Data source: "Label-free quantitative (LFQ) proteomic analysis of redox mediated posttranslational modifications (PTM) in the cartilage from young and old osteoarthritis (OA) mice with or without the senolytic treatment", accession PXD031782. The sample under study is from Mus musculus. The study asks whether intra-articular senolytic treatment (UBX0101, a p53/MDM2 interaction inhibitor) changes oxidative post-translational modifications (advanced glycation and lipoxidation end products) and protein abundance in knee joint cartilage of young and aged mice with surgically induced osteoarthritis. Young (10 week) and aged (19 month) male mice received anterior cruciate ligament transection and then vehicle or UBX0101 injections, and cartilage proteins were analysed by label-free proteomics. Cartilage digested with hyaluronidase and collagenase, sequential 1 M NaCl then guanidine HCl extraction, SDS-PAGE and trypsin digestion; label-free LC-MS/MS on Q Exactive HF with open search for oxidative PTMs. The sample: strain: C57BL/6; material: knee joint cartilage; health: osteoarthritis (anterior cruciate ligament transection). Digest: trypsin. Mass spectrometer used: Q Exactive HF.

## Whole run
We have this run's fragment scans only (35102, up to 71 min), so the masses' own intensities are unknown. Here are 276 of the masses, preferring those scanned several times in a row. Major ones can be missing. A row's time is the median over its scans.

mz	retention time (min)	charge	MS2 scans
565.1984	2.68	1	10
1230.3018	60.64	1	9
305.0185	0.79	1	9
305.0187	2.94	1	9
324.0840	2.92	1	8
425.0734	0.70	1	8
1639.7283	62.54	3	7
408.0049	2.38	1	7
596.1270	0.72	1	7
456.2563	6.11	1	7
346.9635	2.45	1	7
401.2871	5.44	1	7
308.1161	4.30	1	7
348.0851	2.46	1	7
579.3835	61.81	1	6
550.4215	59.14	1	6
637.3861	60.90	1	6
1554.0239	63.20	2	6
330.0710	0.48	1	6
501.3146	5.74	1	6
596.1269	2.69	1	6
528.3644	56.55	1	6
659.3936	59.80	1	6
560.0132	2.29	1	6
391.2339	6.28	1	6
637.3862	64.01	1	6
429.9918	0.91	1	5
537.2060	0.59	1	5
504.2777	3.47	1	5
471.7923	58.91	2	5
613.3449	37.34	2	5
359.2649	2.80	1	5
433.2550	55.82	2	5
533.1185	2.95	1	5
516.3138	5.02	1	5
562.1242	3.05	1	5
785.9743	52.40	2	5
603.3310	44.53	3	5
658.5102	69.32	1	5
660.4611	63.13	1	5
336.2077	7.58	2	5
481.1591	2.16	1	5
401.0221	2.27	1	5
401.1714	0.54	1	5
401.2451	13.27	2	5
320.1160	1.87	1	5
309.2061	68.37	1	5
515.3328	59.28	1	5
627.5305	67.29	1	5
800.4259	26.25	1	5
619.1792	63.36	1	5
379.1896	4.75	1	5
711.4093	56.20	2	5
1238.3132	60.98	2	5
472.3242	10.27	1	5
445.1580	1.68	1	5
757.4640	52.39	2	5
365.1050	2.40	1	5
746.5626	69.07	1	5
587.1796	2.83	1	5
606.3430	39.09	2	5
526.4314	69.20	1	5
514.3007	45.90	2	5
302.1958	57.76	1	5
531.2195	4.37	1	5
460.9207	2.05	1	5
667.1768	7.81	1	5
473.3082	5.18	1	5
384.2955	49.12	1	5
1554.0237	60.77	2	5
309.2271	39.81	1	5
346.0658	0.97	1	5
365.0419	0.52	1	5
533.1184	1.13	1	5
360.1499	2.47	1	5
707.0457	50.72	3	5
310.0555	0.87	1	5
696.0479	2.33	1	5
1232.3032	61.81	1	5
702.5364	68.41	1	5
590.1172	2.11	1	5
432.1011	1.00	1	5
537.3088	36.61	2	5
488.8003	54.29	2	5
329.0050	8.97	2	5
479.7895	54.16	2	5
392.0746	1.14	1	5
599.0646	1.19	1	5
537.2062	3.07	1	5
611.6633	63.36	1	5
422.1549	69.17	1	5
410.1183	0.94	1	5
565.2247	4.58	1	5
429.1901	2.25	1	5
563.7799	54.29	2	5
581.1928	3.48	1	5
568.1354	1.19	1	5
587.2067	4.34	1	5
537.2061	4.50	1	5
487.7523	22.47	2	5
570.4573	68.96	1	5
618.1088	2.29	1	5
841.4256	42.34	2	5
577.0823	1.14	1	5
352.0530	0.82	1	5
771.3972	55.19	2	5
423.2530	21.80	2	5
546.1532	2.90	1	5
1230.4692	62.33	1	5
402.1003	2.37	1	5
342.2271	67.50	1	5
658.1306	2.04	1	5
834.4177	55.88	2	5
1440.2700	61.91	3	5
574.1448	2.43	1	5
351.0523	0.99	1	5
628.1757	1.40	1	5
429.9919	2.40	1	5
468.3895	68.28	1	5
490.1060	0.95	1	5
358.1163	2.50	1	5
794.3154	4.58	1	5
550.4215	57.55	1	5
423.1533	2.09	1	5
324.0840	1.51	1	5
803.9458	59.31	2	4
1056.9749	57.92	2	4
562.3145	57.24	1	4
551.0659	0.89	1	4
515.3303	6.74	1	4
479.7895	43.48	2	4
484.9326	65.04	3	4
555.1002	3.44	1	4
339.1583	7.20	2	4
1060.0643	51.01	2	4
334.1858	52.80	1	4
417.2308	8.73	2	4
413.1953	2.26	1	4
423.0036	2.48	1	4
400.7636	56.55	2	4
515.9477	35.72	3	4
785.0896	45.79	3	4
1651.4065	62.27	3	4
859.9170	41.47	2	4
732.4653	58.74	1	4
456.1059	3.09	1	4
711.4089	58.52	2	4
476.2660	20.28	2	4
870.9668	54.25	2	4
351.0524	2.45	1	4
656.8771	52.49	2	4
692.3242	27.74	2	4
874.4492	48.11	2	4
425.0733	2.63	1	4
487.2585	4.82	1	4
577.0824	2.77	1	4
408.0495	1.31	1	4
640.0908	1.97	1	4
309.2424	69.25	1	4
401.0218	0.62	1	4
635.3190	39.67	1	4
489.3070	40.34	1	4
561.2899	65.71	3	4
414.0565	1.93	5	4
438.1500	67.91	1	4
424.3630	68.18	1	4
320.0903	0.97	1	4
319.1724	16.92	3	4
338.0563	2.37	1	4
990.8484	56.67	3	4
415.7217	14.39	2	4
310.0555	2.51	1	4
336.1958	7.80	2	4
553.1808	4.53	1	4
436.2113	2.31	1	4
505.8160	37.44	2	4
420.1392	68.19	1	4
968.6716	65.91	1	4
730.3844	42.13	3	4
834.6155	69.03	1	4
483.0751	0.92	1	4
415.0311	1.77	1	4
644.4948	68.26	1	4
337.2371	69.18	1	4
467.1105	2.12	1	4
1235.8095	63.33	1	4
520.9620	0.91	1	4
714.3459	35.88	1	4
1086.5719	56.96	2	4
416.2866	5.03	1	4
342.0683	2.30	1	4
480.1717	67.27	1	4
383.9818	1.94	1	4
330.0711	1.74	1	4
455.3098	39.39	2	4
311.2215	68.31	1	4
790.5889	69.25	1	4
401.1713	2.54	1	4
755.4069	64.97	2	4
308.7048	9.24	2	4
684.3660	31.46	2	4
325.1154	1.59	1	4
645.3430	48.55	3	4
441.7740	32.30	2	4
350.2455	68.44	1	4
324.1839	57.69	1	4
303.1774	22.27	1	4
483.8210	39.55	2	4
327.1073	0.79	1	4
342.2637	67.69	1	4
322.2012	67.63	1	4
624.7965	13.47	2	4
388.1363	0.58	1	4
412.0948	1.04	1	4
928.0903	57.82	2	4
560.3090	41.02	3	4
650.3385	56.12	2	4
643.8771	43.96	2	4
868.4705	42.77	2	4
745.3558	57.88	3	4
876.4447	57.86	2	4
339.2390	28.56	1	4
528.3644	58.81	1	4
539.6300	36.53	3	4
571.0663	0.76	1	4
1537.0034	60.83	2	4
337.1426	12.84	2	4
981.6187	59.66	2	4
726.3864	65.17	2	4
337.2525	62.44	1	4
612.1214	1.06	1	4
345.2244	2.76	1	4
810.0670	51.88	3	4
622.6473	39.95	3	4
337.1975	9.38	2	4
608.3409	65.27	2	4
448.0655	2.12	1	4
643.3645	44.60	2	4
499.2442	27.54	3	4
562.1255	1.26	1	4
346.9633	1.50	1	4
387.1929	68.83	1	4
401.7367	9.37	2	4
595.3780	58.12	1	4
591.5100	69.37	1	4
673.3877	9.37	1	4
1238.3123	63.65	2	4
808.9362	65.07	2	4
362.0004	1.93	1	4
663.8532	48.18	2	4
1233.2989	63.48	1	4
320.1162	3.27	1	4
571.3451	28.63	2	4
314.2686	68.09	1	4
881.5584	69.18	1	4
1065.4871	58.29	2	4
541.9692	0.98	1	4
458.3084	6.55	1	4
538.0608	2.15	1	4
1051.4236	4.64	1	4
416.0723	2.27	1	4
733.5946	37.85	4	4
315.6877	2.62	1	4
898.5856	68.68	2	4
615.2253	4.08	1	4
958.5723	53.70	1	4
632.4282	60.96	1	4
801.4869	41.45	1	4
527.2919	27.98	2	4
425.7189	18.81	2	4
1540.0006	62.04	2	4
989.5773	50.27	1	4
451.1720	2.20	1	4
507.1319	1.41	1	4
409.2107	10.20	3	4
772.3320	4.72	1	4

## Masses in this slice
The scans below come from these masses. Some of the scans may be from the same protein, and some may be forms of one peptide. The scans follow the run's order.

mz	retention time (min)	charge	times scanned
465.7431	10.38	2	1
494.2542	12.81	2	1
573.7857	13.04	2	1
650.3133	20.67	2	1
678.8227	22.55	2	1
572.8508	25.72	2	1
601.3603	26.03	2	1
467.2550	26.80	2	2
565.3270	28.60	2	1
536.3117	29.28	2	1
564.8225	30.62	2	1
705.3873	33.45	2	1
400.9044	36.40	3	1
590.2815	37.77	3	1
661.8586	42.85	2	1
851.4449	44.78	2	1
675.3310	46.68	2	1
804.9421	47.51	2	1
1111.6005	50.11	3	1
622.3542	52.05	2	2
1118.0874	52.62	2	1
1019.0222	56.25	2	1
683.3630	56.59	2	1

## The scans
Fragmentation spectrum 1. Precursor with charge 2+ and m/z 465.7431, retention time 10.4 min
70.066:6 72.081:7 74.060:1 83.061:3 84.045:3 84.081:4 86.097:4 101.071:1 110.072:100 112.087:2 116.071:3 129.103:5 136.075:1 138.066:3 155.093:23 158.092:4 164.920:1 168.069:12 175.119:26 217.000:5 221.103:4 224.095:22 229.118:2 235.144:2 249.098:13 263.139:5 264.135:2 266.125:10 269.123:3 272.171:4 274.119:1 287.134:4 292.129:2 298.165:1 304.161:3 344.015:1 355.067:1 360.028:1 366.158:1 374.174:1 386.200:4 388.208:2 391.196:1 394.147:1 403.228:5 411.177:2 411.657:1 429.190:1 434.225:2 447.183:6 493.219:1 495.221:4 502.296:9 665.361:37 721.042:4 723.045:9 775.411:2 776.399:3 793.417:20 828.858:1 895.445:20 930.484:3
Proposed peptide: HQYVVER, probability 99%
Assigned peaks:
imm V	72.081
imm E-18	84.045
imm Q	101.071
imm H	110.072
imm R-17	112.087
imm Y	136.075
y1-17	158.092
y1	175.119
int. VE	229.118
int. YV-28	235.144
b2-17	249.098
int. YV	263.139
int. QY-28	264.135
b2	266.125
y2-17	287.134
int. QY	292.129
y2	304.161
y3-17	386.200
y6-18^2	388.208
int. QYV	391.196
y3	403.228
b3-18	411.177
b3	429.190
y4	502.296
y5	665.361
y6-18	775.411
y6-17	776.399
y6	793.417
parent	930.484

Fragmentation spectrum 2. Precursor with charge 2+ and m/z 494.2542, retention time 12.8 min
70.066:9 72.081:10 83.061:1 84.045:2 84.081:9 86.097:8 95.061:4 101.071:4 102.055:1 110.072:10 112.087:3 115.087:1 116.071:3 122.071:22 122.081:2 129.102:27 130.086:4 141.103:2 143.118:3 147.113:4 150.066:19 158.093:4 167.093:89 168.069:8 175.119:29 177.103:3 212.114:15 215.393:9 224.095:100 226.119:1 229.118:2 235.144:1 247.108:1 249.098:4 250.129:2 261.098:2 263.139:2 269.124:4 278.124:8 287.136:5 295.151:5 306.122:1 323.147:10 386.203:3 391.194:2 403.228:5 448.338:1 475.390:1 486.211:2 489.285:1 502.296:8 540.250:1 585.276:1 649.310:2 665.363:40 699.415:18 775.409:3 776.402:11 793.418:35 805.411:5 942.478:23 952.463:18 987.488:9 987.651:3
Relative to scan 1, this peptide measures about 57.02 Da heavier. Recurring here: that scan's y1, y3, y4, y5 and y6. Moved by the same mass: scan 1's b2 to 323.147, b3 to 486.211.
Proposed peptide: (+57.02)-HQYVVER, probability 65%; alternatively H(+57.02)QYVVER, probability 25%
Localization is not certain.
Assigned peaks (best match):
imm V	72.081
imm E-18	84.045
imm Q	101.071
imm E	102.055
imm H	110.072
imm R-17	112.087
y1-17	158.093
a1	167.093
y1	175.119
int. VE	229.118
int. YV-28	235.144
int. YV	263.139
y2-17	287.136
a2	295.151
b2-17	306.122
b2	323.147
y3-17	386.203
y3	403.228
b3	486.211
y4	502.296
b4	585.276
y5	665.363
y6-18	775.409
y6-17	776.402
y6	793.418

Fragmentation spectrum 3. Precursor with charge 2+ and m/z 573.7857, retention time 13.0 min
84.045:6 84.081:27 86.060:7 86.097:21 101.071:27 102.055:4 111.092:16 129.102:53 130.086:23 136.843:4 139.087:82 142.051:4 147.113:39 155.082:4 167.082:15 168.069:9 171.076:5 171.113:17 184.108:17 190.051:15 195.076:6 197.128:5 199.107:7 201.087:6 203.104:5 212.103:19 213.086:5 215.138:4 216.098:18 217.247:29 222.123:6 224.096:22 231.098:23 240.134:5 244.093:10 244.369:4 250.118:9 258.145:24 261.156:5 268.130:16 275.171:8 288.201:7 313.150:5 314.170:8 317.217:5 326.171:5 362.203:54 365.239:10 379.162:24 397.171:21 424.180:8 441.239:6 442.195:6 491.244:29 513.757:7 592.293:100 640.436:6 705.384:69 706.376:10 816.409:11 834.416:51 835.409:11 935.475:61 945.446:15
Proposed peptide: (+57.02)-GPTELTESQK, probability 65%
Assigned peaks:
imm E-18	84.045
imm K-17	84.081
imm L/I	86.097
imm Q	101.071
imm E	102.055
y1-18	129.102
y1-17	130.086
y1	147.113
int. PT-28	171.113
a2	184.108
int. LT-18	197.128
int. PT	199.107
int. TE-28	203.104
b2	212.103
int. TE-18	213.086
int. LT	215.138
int. SQ	216.098
int. TE	231.098
y2-17	258.145
y2	275.171
b3	313.150
y3	362.203
b4-18	424.180
b4	442.195
y4	491.244
y5	592.293
y6	705.384
y7-18	816.409
y7	834.416
y8	935.475

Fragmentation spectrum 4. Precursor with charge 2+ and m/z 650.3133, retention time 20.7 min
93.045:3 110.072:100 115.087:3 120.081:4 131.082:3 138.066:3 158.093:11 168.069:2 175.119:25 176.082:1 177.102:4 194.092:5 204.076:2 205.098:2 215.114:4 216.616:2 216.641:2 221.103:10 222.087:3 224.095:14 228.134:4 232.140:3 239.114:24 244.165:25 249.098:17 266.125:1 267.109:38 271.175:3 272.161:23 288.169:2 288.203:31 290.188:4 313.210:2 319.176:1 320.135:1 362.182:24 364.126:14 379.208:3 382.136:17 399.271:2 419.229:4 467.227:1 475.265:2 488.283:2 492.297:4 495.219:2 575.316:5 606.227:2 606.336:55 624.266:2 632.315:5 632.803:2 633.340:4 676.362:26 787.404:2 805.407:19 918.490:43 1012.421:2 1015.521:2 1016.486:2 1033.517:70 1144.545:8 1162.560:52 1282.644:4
Proposed peptide: HEDLETSAELR, probability 99%
Assigned peaks:
imm H	110.072
y1-17	158.093
y1	175.119
a2	239.114
b2-18	249.098
b2	267.109
y2-17	271.175
y2	288.203
b3-18	364.126
b3	382.136
a4	467.227
y4	488.283
b4	495.219
y5	575.316
b5	624.266
y6	676.362
y7	805.407
y8	918.490
b9	1012.421
y9-17	1016.486
y9	1033.517
y10-18	1144.545
y10	1162.560

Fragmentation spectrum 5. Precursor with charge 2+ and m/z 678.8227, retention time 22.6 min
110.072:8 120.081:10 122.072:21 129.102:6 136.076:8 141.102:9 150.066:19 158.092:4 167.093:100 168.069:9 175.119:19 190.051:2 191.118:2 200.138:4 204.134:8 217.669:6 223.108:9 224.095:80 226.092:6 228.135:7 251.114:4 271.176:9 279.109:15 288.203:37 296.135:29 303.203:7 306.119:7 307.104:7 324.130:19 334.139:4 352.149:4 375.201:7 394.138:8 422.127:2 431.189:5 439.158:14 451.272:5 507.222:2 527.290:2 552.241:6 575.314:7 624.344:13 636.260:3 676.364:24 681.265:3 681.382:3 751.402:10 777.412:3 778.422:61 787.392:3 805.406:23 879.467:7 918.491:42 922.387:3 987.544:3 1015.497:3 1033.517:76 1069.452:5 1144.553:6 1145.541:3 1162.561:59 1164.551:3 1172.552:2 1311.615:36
Compared with scan 4, this peptide measures about 57.02 Da heavier. Shared peaks include that scan's y1, y2, y5, y6, y7, y8, y9 and y10. Moved by the same mass: scan 4's b2 to 324.130, b3 to 439.158, b4 to 552.241, b9 to 1069.452.
Proposed peptide: (+57.02)-HEDLETSAELR, probability 55%; alternatively H(+57.02)EDLETSAELR, probability 35%
Localization is not certain.
Assigned peaks (best match):
imm H	110.072
y1-17	158.092
a1	167.093
y1	175.119
y2-17	271.176
y2	288.203
a2	296.135
b2-18	306.119
b2	324.130
b3	439.158
b4	552.241
y5	575.314
y6	676.364
y7-18	787.392
y7	805.406
y8	918.491
b8-18	922.387
y9-18	1015.497
y9	1033.517
b9	1069.452
y10-18	1144.553
y10-17	1145.541
y10	1162.561

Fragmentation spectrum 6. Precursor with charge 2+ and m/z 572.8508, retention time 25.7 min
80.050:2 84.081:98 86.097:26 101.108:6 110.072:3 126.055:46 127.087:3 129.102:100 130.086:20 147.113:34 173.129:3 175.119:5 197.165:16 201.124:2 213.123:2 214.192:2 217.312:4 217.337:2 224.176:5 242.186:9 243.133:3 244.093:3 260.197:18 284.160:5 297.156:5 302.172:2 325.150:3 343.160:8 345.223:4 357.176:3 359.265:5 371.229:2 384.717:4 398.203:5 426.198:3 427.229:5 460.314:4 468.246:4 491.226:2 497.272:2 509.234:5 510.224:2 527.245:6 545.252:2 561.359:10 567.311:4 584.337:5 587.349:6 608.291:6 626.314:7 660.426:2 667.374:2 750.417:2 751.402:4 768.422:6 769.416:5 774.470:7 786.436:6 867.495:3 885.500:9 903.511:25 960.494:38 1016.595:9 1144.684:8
Proposed peptide: KIENVTTVLK, probability 99%
Assigned peaks:
imm K-17	84.081
imm L/I	86.097
a1	101.108
y1-18	129.102
y1-17	130.086
y1	147.113
a2	214.192
b2-18	224.176
b2	242.186
y2	260.197
b5-17^2	284.160
int. VTT	302.172
int. ENV-18	325.150
int. ENV	343.160
int. IEN	357.176
y3	359.265
b3	371.229
b7-18^2	384.717
y4	460.314
b4-17	468.246
y5	561.359
b5-17	567.311
b5	584.337
y6	660.426
b6-18	667.374
b7-18	768.422
b7-17	769.416
y7	774.470
b7	786.436
b8-18	867.495
b8	885.500
y8	903.511
y9	1016.595
parent	1144.684

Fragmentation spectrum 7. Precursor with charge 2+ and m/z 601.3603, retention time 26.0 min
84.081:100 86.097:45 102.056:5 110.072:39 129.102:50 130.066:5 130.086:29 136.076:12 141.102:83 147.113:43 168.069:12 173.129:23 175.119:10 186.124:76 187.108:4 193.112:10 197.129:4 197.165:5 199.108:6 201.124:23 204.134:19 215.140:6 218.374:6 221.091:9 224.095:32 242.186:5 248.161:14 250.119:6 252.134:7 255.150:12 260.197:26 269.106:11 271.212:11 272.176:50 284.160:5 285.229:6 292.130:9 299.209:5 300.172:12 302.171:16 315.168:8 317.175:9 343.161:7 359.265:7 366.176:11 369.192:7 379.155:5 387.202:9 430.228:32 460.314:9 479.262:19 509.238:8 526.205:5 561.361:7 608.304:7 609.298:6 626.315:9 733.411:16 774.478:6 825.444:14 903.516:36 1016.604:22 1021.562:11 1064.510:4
Relative to scan 6, this peptide measures about 57.02 Da heavier. Recurring here: scan 6's y1, y2, y3, y4, y5, y7, y8 and y9. Shifted by that mass: that scan's b2 to 299.209.
Proposed peptide: (+57.02)-KIENVTTVLK, probability 85%; alternatively K(+57.02)IENVTTVLK, probability 5%
Localization is not certain.
Assigned peaks (best match):
imm K-17	84.081
imm L/I	86.097
imm E	102.056
y1-18	129.102
y1-17	130.086
y1	147.113
b1	186.124
y2-18	242.186
y2	260.197
a2	271.212
y5-18^2	272.176
int. VTT-18	284.160
b2	299.209
int. VTT	302.171
int. NVT	315.168
int. ENV	343.161
y3	359.265
y4	460.314
y5	561.361
y7	774.478
b7-18	825.444
y8	903.516
y9	1016.604

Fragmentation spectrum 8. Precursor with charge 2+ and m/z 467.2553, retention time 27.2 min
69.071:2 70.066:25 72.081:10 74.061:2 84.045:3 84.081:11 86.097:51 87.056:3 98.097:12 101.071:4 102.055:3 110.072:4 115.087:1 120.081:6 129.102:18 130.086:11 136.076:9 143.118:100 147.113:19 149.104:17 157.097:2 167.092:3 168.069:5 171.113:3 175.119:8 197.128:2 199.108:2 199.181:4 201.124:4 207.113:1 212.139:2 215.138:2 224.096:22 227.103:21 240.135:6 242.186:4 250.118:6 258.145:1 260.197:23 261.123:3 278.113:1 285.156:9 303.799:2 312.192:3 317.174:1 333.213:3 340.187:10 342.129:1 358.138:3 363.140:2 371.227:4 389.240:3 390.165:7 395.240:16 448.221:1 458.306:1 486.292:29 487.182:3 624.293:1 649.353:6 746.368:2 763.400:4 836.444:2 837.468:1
Proposed peptide: (+57.02)-INYPEIK, probability 90%
Assigned peaks:
imm P	70.066
imm E-18	84.045
imm K-17	84.081
imm L/I	86.097
imm N	87.056
imm E	102.055
y1-18	129.102
y1-17	130.086
imm Y	136.076
a1	143.118
y1	147.113
b1	171.113
int. PE-28	199.108
int. PE	227.103
y2-18	242.186
int. NY-28	250.118
y2	260.197
int. YP	261.123
int. NY	278.113
b2	285.156
int. PEI	340.187
y3-18	371.227
y3	389.240
int. YPE	390.165
b3	448.221
y4	486.292
y5	649.353
y6-17	746.368
y6	763.400

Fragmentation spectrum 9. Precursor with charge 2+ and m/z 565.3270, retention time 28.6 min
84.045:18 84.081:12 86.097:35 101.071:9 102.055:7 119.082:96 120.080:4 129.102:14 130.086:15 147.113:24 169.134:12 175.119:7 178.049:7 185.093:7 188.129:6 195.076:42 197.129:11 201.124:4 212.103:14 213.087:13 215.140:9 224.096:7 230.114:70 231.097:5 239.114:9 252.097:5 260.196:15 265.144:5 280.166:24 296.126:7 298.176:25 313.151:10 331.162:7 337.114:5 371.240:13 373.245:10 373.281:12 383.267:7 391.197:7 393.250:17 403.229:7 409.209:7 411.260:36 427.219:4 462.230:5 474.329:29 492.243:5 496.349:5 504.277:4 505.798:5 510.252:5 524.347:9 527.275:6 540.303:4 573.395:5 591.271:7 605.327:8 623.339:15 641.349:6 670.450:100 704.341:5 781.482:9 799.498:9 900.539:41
Proposed peptide: TQTEPVTLIK, probability 99%
Assigned peaks:
imm E-18	84.045
imm K-17	84.081
imm L/I	86.097
imm Q	101.071
imm E	102.055
y1-18	129.102
y1-17	130.086
y1	147.113
int. PV-28	169.134
int. PV	197.129
int. VT	201.124
b2-18	212.103
b2-17	213.087
int. TL	215.140
b2	230.114
int. TE	231.097
y2	260.196
int. PVT-18	280.166
int. PVT	298.176
b3-18	313.151
b3	331.162
y3	373.281
int. PVTL	411.260
int. TEPV	427.219
y4	474.329
y9-18^2	505.798
int. PVTLI	524.347
y5	573.395
y6	670.450
y7-18	781.482
y7	799.498
y8	900.539

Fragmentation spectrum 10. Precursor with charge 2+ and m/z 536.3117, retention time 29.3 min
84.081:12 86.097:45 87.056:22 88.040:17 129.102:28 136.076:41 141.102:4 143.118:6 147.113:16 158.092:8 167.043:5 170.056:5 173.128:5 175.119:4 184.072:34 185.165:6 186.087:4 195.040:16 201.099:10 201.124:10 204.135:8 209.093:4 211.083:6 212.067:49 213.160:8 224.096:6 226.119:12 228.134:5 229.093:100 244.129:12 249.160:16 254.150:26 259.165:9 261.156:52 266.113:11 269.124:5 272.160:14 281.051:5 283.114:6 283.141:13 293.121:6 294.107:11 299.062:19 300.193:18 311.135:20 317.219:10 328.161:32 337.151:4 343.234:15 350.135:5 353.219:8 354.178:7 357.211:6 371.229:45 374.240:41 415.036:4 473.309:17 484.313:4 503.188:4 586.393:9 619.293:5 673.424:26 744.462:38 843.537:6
Proposed peptide: NNVASLVINK, probability 99%
Assigned peaks:
imm K-17	84.081
imm L/I	86.097
a1	87.056
y1-18	129.102
y1	147.113
int. SL-28	173.128
int. LV-28	185.165
a2	201.099
int. SL	201.124
b2-18	211.083
b2-17	212.067
int. LV	213.160
int. IN	228.134
b2	229.093
y2-17	244.129
int. ASL-18	254.150
y2	261.156
int. ASL	272.160
int. SLV	300.193
b3-17	311.135
b3	328.161
y3-17	357.211
int. VASL	371.229
y3	374.240
y4	473.309
y5	586.393
y6	673.424
y7	744.462
y8	843.537

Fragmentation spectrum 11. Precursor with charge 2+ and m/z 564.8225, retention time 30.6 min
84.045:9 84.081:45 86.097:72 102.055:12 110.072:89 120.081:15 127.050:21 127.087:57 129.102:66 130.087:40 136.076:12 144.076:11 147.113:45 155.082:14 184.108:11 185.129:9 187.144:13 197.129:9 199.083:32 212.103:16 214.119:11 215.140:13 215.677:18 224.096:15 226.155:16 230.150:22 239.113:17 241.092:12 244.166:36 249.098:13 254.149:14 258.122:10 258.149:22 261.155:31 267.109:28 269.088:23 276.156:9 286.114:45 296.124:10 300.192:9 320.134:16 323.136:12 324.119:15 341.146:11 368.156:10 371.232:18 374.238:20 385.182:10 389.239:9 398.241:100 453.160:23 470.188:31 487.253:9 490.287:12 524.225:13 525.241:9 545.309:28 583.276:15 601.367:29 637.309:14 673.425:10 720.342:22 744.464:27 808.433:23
Against scan 10, this peptide measures about 57.02 Da heavier. Recurring here: scan 10's y1, y2, y3, y6 and y7. Moved by the same mass: that scan's b2 to 286.114, b3 to 385.182.
Proposed peptide: (+57.02)-NNVASLVINK, probability 60%
Assigned peaks:
imm K-17	84.081
imm L/I	86.097
y1-18	129.102
y1-17	130.087
a1	144.076
y1	147.113
a2	258.122
y2	261.155
b2-17	269.088
b2	286.114
int. SLV	300.192
b3-17	368.156
y3	374.238
b3	385.182
b5-18	525.241
y6	673.425
y7	744.464

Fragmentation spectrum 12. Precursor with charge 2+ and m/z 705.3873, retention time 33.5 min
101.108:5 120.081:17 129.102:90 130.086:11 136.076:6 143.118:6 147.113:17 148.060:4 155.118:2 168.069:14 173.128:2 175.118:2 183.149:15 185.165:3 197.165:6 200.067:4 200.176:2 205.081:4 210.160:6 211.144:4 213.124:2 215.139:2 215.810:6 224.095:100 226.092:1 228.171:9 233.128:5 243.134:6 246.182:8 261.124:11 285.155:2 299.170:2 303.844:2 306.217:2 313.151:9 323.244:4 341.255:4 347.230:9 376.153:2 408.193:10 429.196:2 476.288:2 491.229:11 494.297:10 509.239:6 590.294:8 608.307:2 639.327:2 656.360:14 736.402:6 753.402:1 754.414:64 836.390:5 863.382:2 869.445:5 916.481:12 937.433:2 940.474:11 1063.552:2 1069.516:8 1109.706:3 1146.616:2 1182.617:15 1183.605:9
Proposed peptide: KVLEADPYFTVK, probability 99%
Assigned peaks:
a1	101.108
imm F	120.081
y1-18	129.102
y1-17	130.086
imm Y	136.076
y1	147.113
a2	200.176
b2-18	210.160
b2-17	211.144
int. LE-28	215.139
b2	228.171
int. PY-28	233.128
int. LE	243.134
y2	246.182
int. PY	261.124
b3-18	323.244
b3	341.255
y3	347.230
int. DPY	376.153
int. PYF	408.193
int. LEAD	429.196
y4-18	476.288
y4	494.297
int. PYFT	509.239
int. PYFTV	608.307
b6-17	639.327
b6	656.360
b7-17	736.402
b7	753.402
y6	754.414
y7	869.445
b8	916.481
y8	940.474
b9	1063.552
y9	1069.516
y10	1182.617

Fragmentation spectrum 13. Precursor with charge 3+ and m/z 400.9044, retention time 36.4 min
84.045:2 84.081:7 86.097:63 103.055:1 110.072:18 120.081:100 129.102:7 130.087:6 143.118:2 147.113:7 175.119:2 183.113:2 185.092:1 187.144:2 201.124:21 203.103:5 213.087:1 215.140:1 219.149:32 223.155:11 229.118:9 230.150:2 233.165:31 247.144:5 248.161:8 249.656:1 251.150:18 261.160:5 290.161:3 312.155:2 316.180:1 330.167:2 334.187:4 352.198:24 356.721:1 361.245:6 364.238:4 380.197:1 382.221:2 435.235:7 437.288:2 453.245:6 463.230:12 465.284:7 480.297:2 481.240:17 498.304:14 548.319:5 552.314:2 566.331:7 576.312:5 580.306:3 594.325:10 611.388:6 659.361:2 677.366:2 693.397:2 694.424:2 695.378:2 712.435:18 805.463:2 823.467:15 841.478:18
Proposed peptide: LFVETLHITK, probability 99%
Assigned peaks:
imm E-18	84.045
imm K-17	84.081
imm L/I	86.097
imm H	110.072
imm F	120.081
y1-18	129.102
y1-17	130.087
y1	147.113
int. TL-28	187.144
int. VE-28	201.124
int. TL	215.140
int. FV-28	219.149
int. LH-28	223.155
int. VE	229.118
y2-18	230.150
a2	233.165
int. FV	247.144
y2	248.161
y4^2	249.656
int. LH	251.150
b2	261.160
int. VET-18	312.155
int. VET	330.167
int. TLH-18	334.187
int. TLH	352.198
y6^2	356.721
y3	361.245
int. TLHI	465.284
y4-18	480.297
int. ETLH	481.240
y4	498.304
y5	611.388
y6-18	694.424
y6	712.435
y7-18	823.467
y7	841.478

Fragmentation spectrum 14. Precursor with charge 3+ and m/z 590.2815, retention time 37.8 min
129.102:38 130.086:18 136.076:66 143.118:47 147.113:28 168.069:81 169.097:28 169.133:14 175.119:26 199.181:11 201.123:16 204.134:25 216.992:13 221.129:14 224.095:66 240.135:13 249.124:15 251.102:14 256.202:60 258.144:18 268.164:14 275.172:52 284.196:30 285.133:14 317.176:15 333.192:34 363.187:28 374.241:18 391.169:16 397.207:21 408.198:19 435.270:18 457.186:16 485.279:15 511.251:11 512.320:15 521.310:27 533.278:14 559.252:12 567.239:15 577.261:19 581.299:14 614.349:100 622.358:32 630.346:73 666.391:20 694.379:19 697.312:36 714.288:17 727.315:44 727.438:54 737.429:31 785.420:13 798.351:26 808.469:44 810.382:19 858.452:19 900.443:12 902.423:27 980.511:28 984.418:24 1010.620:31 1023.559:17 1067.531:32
Proposed peptide: (+57.02)-NVHFGDAADYTFVAGK, probability 50%; alternatively NVH(+57.02)FGDAADYTFVAGK, probability 20%
Localization is not certain.
Assigned peaks (best match):
y1-18	129.102
y1-17	130.086
imm Y	136.076
y1	147.113
y2	204.134
y3-17	258.144
y3	275.172
y4	374.241
b3-17	391.169
b3	408.198
int. HFGD	457.186
y5	521.310
y6	622.358
b6	727.315
y7	785.420
b7	798.351
y8	900.443
b9	984.418

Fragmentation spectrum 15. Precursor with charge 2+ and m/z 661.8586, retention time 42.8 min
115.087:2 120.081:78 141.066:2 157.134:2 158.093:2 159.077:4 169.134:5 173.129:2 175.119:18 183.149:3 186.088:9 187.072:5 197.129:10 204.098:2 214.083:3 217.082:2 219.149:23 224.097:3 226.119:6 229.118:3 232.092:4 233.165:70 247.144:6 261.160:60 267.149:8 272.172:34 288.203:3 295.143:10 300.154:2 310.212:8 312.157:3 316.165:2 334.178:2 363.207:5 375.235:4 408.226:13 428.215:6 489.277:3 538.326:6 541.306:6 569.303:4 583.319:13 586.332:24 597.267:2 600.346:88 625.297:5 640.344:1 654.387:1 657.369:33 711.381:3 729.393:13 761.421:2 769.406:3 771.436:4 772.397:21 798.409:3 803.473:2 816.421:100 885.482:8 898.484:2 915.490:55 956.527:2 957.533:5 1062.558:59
Proposed peptide: LFFVSEPQSIR, probability 99%
Assigned peaks:
imm F	120.081
y1-17	158.093
y1	175.119
int. SE	217.082
int. FV-28	219.149
int. PQ	226.119
a2	233.165
int. FV	247.144
b2	261.160
int. FF-28	267.149
y2	288.203
int. FF	295.143
int. FVS-18	316.165
int. FVS	334.178
y3	375.235
b3	408.226
y5-17	583.319
y5	600.346
y6-18	711.381
y6	729.393
y7-18	798.409
y7	816.421
y8	915.490
y9	1062.558

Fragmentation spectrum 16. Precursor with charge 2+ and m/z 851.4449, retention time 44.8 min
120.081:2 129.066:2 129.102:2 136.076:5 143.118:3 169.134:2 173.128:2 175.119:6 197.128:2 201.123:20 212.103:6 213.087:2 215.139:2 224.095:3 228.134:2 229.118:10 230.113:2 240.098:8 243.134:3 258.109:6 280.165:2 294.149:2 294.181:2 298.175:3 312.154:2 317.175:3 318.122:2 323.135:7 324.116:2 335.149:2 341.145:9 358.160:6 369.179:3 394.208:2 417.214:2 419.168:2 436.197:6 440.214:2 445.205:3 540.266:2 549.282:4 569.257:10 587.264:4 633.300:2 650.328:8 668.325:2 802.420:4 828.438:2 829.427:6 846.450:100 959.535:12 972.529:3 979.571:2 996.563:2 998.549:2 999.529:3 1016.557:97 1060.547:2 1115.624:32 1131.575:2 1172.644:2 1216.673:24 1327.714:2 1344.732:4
Proposed peptide: DIEQTVGLPVTLTC(+57.02)R, probability 99%
Assigned peaks:
int. PV-28	169.134
y1	175.119
int. PV	197.128
a2	201.123
int. QT-18	212.103
int. TL	215.139
b2	229.118
int. QT	230.113
int. EQ-18	240.098
int. IE	243.134
int. EQ	258.109
int. PVT-18	280.165
int. PVT	298.175
y2-17	318.122
y2	335.149
b3	358.160
y3-17	419.168
y3	436.197
y4	549.282
b5-18	569.257
b5	587.264
y5-17	633.300
y5	650.328
b6-18	668.325
y7-18	828.438
y7-17	829.427
y7	846.450
y8	959.535
y9-18	998.549
y9-17	999.529
y9	1016.557
y10	1115.624
y11	1216.673
y12-17	1327.714
y12	1344.732

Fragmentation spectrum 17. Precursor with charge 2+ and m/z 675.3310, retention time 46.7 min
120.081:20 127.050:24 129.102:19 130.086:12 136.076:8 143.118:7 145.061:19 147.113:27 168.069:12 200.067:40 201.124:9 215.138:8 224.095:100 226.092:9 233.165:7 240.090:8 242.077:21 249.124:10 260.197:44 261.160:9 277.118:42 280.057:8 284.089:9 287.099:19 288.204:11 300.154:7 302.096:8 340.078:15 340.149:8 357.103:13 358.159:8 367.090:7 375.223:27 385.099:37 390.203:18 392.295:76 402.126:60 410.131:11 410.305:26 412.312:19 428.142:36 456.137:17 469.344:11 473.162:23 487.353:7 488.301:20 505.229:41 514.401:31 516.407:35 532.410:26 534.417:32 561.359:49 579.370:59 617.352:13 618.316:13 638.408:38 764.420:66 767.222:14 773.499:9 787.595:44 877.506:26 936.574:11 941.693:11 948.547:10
Proposed peptide: (+57.02)-DNDAIFEIDIK, probability 65%; alternatively D(+57.02)NDAIFEIDIK, probability 5%
Localization is not certain.
Assigned peaks (best match):
imm F	120.081
y1-18	129.102
y1-17	130.086
a1	145.061
y1	147.113
y2	260.197
b2	287.099
int. DAI	300.154
int. EID-18	340.149
int. EID	358.159
y3	375.223
b3-17	385.099
int. IFE	390.203
b3	402.126
b4-17	456.137
b4	473.162
int. FEID	505.229
y5	617.352
y6	764.420
y7	877.506
y8	948.547

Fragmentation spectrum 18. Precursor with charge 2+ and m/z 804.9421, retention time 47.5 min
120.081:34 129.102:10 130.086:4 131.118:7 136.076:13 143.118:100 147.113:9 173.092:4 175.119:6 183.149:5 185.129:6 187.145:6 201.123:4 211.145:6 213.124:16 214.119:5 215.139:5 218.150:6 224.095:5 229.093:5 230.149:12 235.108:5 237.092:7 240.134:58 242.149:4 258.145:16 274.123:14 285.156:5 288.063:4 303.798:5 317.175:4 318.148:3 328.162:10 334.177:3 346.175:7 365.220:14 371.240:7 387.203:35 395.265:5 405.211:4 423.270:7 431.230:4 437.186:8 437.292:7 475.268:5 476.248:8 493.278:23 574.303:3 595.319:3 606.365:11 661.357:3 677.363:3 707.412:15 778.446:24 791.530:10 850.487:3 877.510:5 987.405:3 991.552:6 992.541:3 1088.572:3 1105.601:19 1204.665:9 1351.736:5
Proposed peptide: (+57.02)-ISFVNNVATLQFAK, probability 70%
Assigned peaks:
imm F	120.081
y1-18	129.102
y1-17	130.086
a1	143.118
y1	147.113
int. AT	173.092
int. TL-28	187.145
y2-17	201.123
int. VN	214.119
int. TL	215.139
y2	218.150
int. NN	229.093
a2	230.149
int. SF	235.108
b2-18	240.134
int. LQ	242.149
b2	258.145
int. NVA	285.156
int. VNN	328.162
int. SFV	334.177
y3	365.220
b3-18	387.203
b3	405.211
y4-18	475.268
y4-17	476.248
y4	493.278
y5	606.365
y6	707.412
y7	778.446
y8	877.510
y9	991.552
y10-17	1088.572
y10	1105.601
y11	1204.665
y12	1351.736

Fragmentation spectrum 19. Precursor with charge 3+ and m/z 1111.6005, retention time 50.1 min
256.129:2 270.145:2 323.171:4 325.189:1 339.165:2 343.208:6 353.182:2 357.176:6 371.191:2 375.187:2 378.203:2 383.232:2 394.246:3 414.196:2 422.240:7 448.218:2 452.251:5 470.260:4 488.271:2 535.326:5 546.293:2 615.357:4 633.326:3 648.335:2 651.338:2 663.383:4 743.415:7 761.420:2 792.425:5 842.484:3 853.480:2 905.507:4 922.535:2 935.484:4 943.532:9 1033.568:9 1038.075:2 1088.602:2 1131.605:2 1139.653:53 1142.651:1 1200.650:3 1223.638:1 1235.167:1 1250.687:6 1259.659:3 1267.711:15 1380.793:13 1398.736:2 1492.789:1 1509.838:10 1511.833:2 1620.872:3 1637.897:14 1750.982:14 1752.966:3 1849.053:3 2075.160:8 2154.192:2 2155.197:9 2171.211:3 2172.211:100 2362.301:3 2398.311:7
Proposed peptide: SSVTLYVNAPEPPQVLQELQPVTVQSGKPAR, probability 99%
Assigned peaks:
b3-18	256.129
int. PPQ	323.171
int. PQV	325.189
y3	343.208
int. LQE-18	353.182
b4-18	357.176
int. LQE	371.191
b4	375.187
int. TLY	378.203
int. PPQV	422.240
int. YVNA	448.218
b5-18	470.260
b5	488.271
int. PPQVL	535.326
y6	615.357
b6-18	633.326
int. PEPPQV	648.335
b6	651.338
int. PPQVLQ	663.383
y7	743.415
y8	842.484
b9	935.484
y9	943.532
y19^2	1038.075
y11	1139.653
y23^2	1235.167
y12-17	1250.687
y12	1267.711
y13	1380.793
y14	1509.838
y15-17	1620.872
y15	1637.897
y16	1750.982
y19	2075.160
y20-18	2154.192
y20-17	2155.197
y20	2172.211
y22	2398.311

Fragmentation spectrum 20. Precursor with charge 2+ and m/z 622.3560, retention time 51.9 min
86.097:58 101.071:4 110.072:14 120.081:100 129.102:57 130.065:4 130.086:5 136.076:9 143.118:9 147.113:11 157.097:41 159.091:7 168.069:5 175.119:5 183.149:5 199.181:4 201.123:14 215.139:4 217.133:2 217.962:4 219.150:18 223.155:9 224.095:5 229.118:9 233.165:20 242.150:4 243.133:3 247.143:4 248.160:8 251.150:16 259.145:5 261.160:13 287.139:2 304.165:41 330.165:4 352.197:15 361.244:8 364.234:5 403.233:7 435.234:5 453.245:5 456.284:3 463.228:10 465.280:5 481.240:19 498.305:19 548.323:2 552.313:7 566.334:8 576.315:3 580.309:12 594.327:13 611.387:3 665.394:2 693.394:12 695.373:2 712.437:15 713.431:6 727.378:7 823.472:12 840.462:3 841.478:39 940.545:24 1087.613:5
Compared with scan 13, the neutral mass is about 43.01 Da heavier. Shared peaks include scan 13's y1, y2, y3, y4, y5, y6 and y7. Moved by the same mass: that scan's b2 to 304.165.
Proposed peptide: (+43.01)-LFVETLHITK, probability 85%
Assigned peaks:
imm L/I	86.097
imm H	110.072
imm F	120.081
a1	129.102
y1-17	130.086
y1	147.113
b1	157.097
int. VE-28	201.123
int. TL	215.139
int. FV-28	219.150
int. LH-28	223.155
int. VE	229.118
int. FV	247.143
y2	248.160
int. LH	251.150
b2	304.165
int. VET	330.165
int. TLH	352.197
y3	361.244
int. LHI	364.234
b3	403.233
int. TLHI	465.280
int. ETLH	481.240
y4	498.305
y5	611.387
y6	712.437
y7-18	823.472
y7	841.478
y8	940.545
y9	1087.613

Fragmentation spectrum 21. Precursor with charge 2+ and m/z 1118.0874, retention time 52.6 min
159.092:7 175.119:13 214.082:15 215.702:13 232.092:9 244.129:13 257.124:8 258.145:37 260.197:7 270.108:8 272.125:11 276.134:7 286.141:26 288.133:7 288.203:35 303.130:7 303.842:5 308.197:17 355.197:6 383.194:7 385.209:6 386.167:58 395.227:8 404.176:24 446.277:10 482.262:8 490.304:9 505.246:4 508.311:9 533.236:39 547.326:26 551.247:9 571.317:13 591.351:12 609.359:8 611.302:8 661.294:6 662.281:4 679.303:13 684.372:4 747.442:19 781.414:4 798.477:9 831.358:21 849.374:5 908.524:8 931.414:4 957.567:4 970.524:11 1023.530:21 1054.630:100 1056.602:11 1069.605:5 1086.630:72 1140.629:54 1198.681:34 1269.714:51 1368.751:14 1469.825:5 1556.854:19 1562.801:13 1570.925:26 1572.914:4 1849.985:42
Proposed peptide: (+57.02)-SSATFQSTVAGSPPISITWLK, probability 75%
Assigned peaks:
imm W	159.092
b2-18	214.082
b2	232.092
y2	260.197
int. FQ	276.134
int. TW	288.133
b3	303.130
int. PPI	308.197
b4-18	386.167
int. SPPI	395.227
b4	404.176
y3	446.277
int. PPISI	508.311
b5-18	533.236
y4	547.326
b5	551.247
int. PPISIT	609.359
b6-18	661.294
b6-17	662.281
b6	679.303
y6	747.442
b8-18	849.374
y8	957.567
y9	1054.630
y11	1198.681
y12	1269.714
y14	1469.825
y15	1556.854

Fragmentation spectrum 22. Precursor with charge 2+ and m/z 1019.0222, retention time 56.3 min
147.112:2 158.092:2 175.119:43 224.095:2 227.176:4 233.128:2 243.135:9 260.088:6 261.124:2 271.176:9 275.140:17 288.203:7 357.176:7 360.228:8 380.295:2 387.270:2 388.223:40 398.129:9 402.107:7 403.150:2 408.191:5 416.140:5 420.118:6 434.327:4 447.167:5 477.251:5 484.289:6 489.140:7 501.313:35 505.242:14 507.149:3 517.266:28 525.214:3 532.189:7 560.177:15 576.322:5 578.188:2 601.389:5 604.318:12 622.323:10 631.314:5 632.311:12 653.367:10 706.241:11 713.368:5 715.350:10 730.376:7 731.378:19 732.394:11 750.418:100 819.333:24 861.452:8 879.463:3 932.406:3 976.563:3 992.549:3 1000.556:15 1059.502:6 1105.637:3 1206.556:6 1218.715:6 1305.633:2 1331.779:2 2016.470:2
Proposed peptide: (+57.02)-DSC(+57.02)SAQILILEPPYFVK, probability 75%
Assigned peaks:
y1	147.112
b2	260.088
b3-18	402.107
int. PYF	408.191
b3	420.118
int. C(+57.02)SAQ	447.167
b4-18	489.140
int. PPYF	505.242
b4	507.149
b5-18	560.177
b5	578.188
y5	653.367
b6	706.241
y6	750.418
b7	819.333
y7-18	861.452
y7	879.463
b8	932.406
y8	992.549
y9	1105.637
y10	1218.715
y11	1331.779

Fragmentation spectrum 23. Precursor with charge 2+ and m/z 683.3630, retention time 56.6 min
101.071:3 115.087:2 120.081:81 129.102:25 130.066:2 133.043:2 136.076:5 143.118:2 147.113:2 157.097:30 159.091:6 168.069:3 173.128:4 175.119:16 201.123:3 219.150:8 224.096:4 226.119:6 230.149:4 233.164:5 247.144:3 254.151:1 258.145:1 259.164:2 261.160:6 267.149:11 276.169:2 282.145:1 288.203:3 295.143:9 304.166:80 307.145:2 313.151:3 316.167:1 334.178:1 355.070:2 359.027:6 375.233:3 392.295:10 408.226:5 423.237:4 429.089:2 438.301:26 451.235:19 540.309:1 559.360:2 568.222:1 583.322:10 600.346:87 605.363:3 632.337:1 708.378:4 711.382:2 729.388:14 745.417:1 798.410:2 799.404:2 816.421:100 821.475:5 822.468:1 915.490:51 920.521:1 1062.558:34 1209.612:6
Compared with scan 15, this peptide measures about 43.01 Da heavier. Shared peaks include that scan's y1, y2, y3, y5, y6, y7, y8 and y9. Moved by the same mass: that scan's b2 to 304.166, b3 to 451.235.
Proposed peptide: (+43.01)-LFFVSEPQSIR, probability 90%
Assigned peaks:
imm Q	101.071
imm F	120.081
a1	129.102
b1	157.097
int. SI-28	173.128
y1	175.119
int. SI	201.123
int. FV-28	219.150
int. PQ	226.119
int. FV	247.144
int. FF-28	267.149
a2	276.169
y2	288.203
int. FF	295.143
b2	304.166
int. PQS	313.151
int. FVS-18	316.167
int. FVS	334.178
y3	375.233
a3	423.237
b3	451.235
y5-17	583.322
y5	600.346
y6-18	711.382
y6	729.388
y7-18	798.410
y7	816.421
y8	915.490
y9	1062.558

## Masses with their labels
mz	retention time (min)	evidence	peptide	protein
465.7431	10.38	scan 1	HQYVVER	Ttn
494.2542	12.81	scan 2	(+57.02)-HQYVVER (site uncertain)	Ttn
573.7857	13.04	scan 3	(+57.02)-GPTELTESQK (uncertain)	Ttn, if the peptide is right
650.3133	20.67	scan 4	HEDLETSAELR	Ttn
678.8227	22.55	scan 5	(+57.02)-HEDLETSAELR (site uncertain)	Ttn
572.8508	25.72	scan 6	KIENVTTVLK	Ttn
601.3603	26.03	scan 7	(+57.02)-KIENVTTVLK (site uncertain)	Ttn
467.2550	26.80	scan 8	(+57.02)-INYPEIK	Ttn
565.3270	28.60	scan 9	TQTEPVTLIK	Ttn
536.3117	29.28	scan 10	NNVASLVINK	Ttn
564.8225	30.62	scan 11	(+57.02)-NNVASLVINK (uncertain)	Ttn, if the peptide is right
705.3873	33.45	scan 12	KVLEADPYFTVK	Ttn
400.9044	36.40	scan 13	LFVETLHITK	Ttn
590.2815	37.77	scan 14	(+57.02)-NVHFGDAADYTFVAGK (only a guess)	Ttn, if the peptide is right
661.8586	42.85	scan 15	LFFVSEPQSIR	Ttn
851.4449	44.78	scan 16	DIEQTVGLPVTLTC(+57.02)R	Ttn
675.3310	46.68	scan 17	(+57.02)-DNDAIFEIDIK (uncertain)	Ttn, if the peptide is right
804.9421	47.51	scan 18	(+57.02)-ISFVNNVATLQFAK (uncertain)	Ttn, if the peptide is right
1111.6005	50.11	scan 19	SSVTLYVNAPEPPQVLQELQPVTVQSGKPAR	Ttn
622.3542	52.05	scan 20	(+43.01)-LFVETLHITK	Ttn
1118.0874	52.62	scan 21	(+57.02)-SSATFQSTVAGSPPISITWLK (uncertain)	Ttn, if the peptide is right
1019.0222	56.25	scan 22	(+57.02)-DSC(+57.02)SAQILILEPPYFVK (uncertain)	Ttn, if the peptide is right
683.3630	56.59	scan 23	(+43.01)-LFFVSEPQSIR	Ttn

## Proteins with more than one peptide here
- Scans 1, 2, 4, 5, 6, 7, 8, 9, 10, 12, 13, 15, 16, 19, 20 and 23: 11 peptides of Titin (Ttn, A2ASS6). These scans cover residues 2883-2892, 3200-3206, 3233-3263, 5941-5950, 7071-7085, 7960-7969, 9342-9352, 9539-9548, 9569-9575, 9706-9716 and 13446-13457 of its 35213 residues. Scans 3, 11, 14, 17, 18, 21 and 22 may belong here too.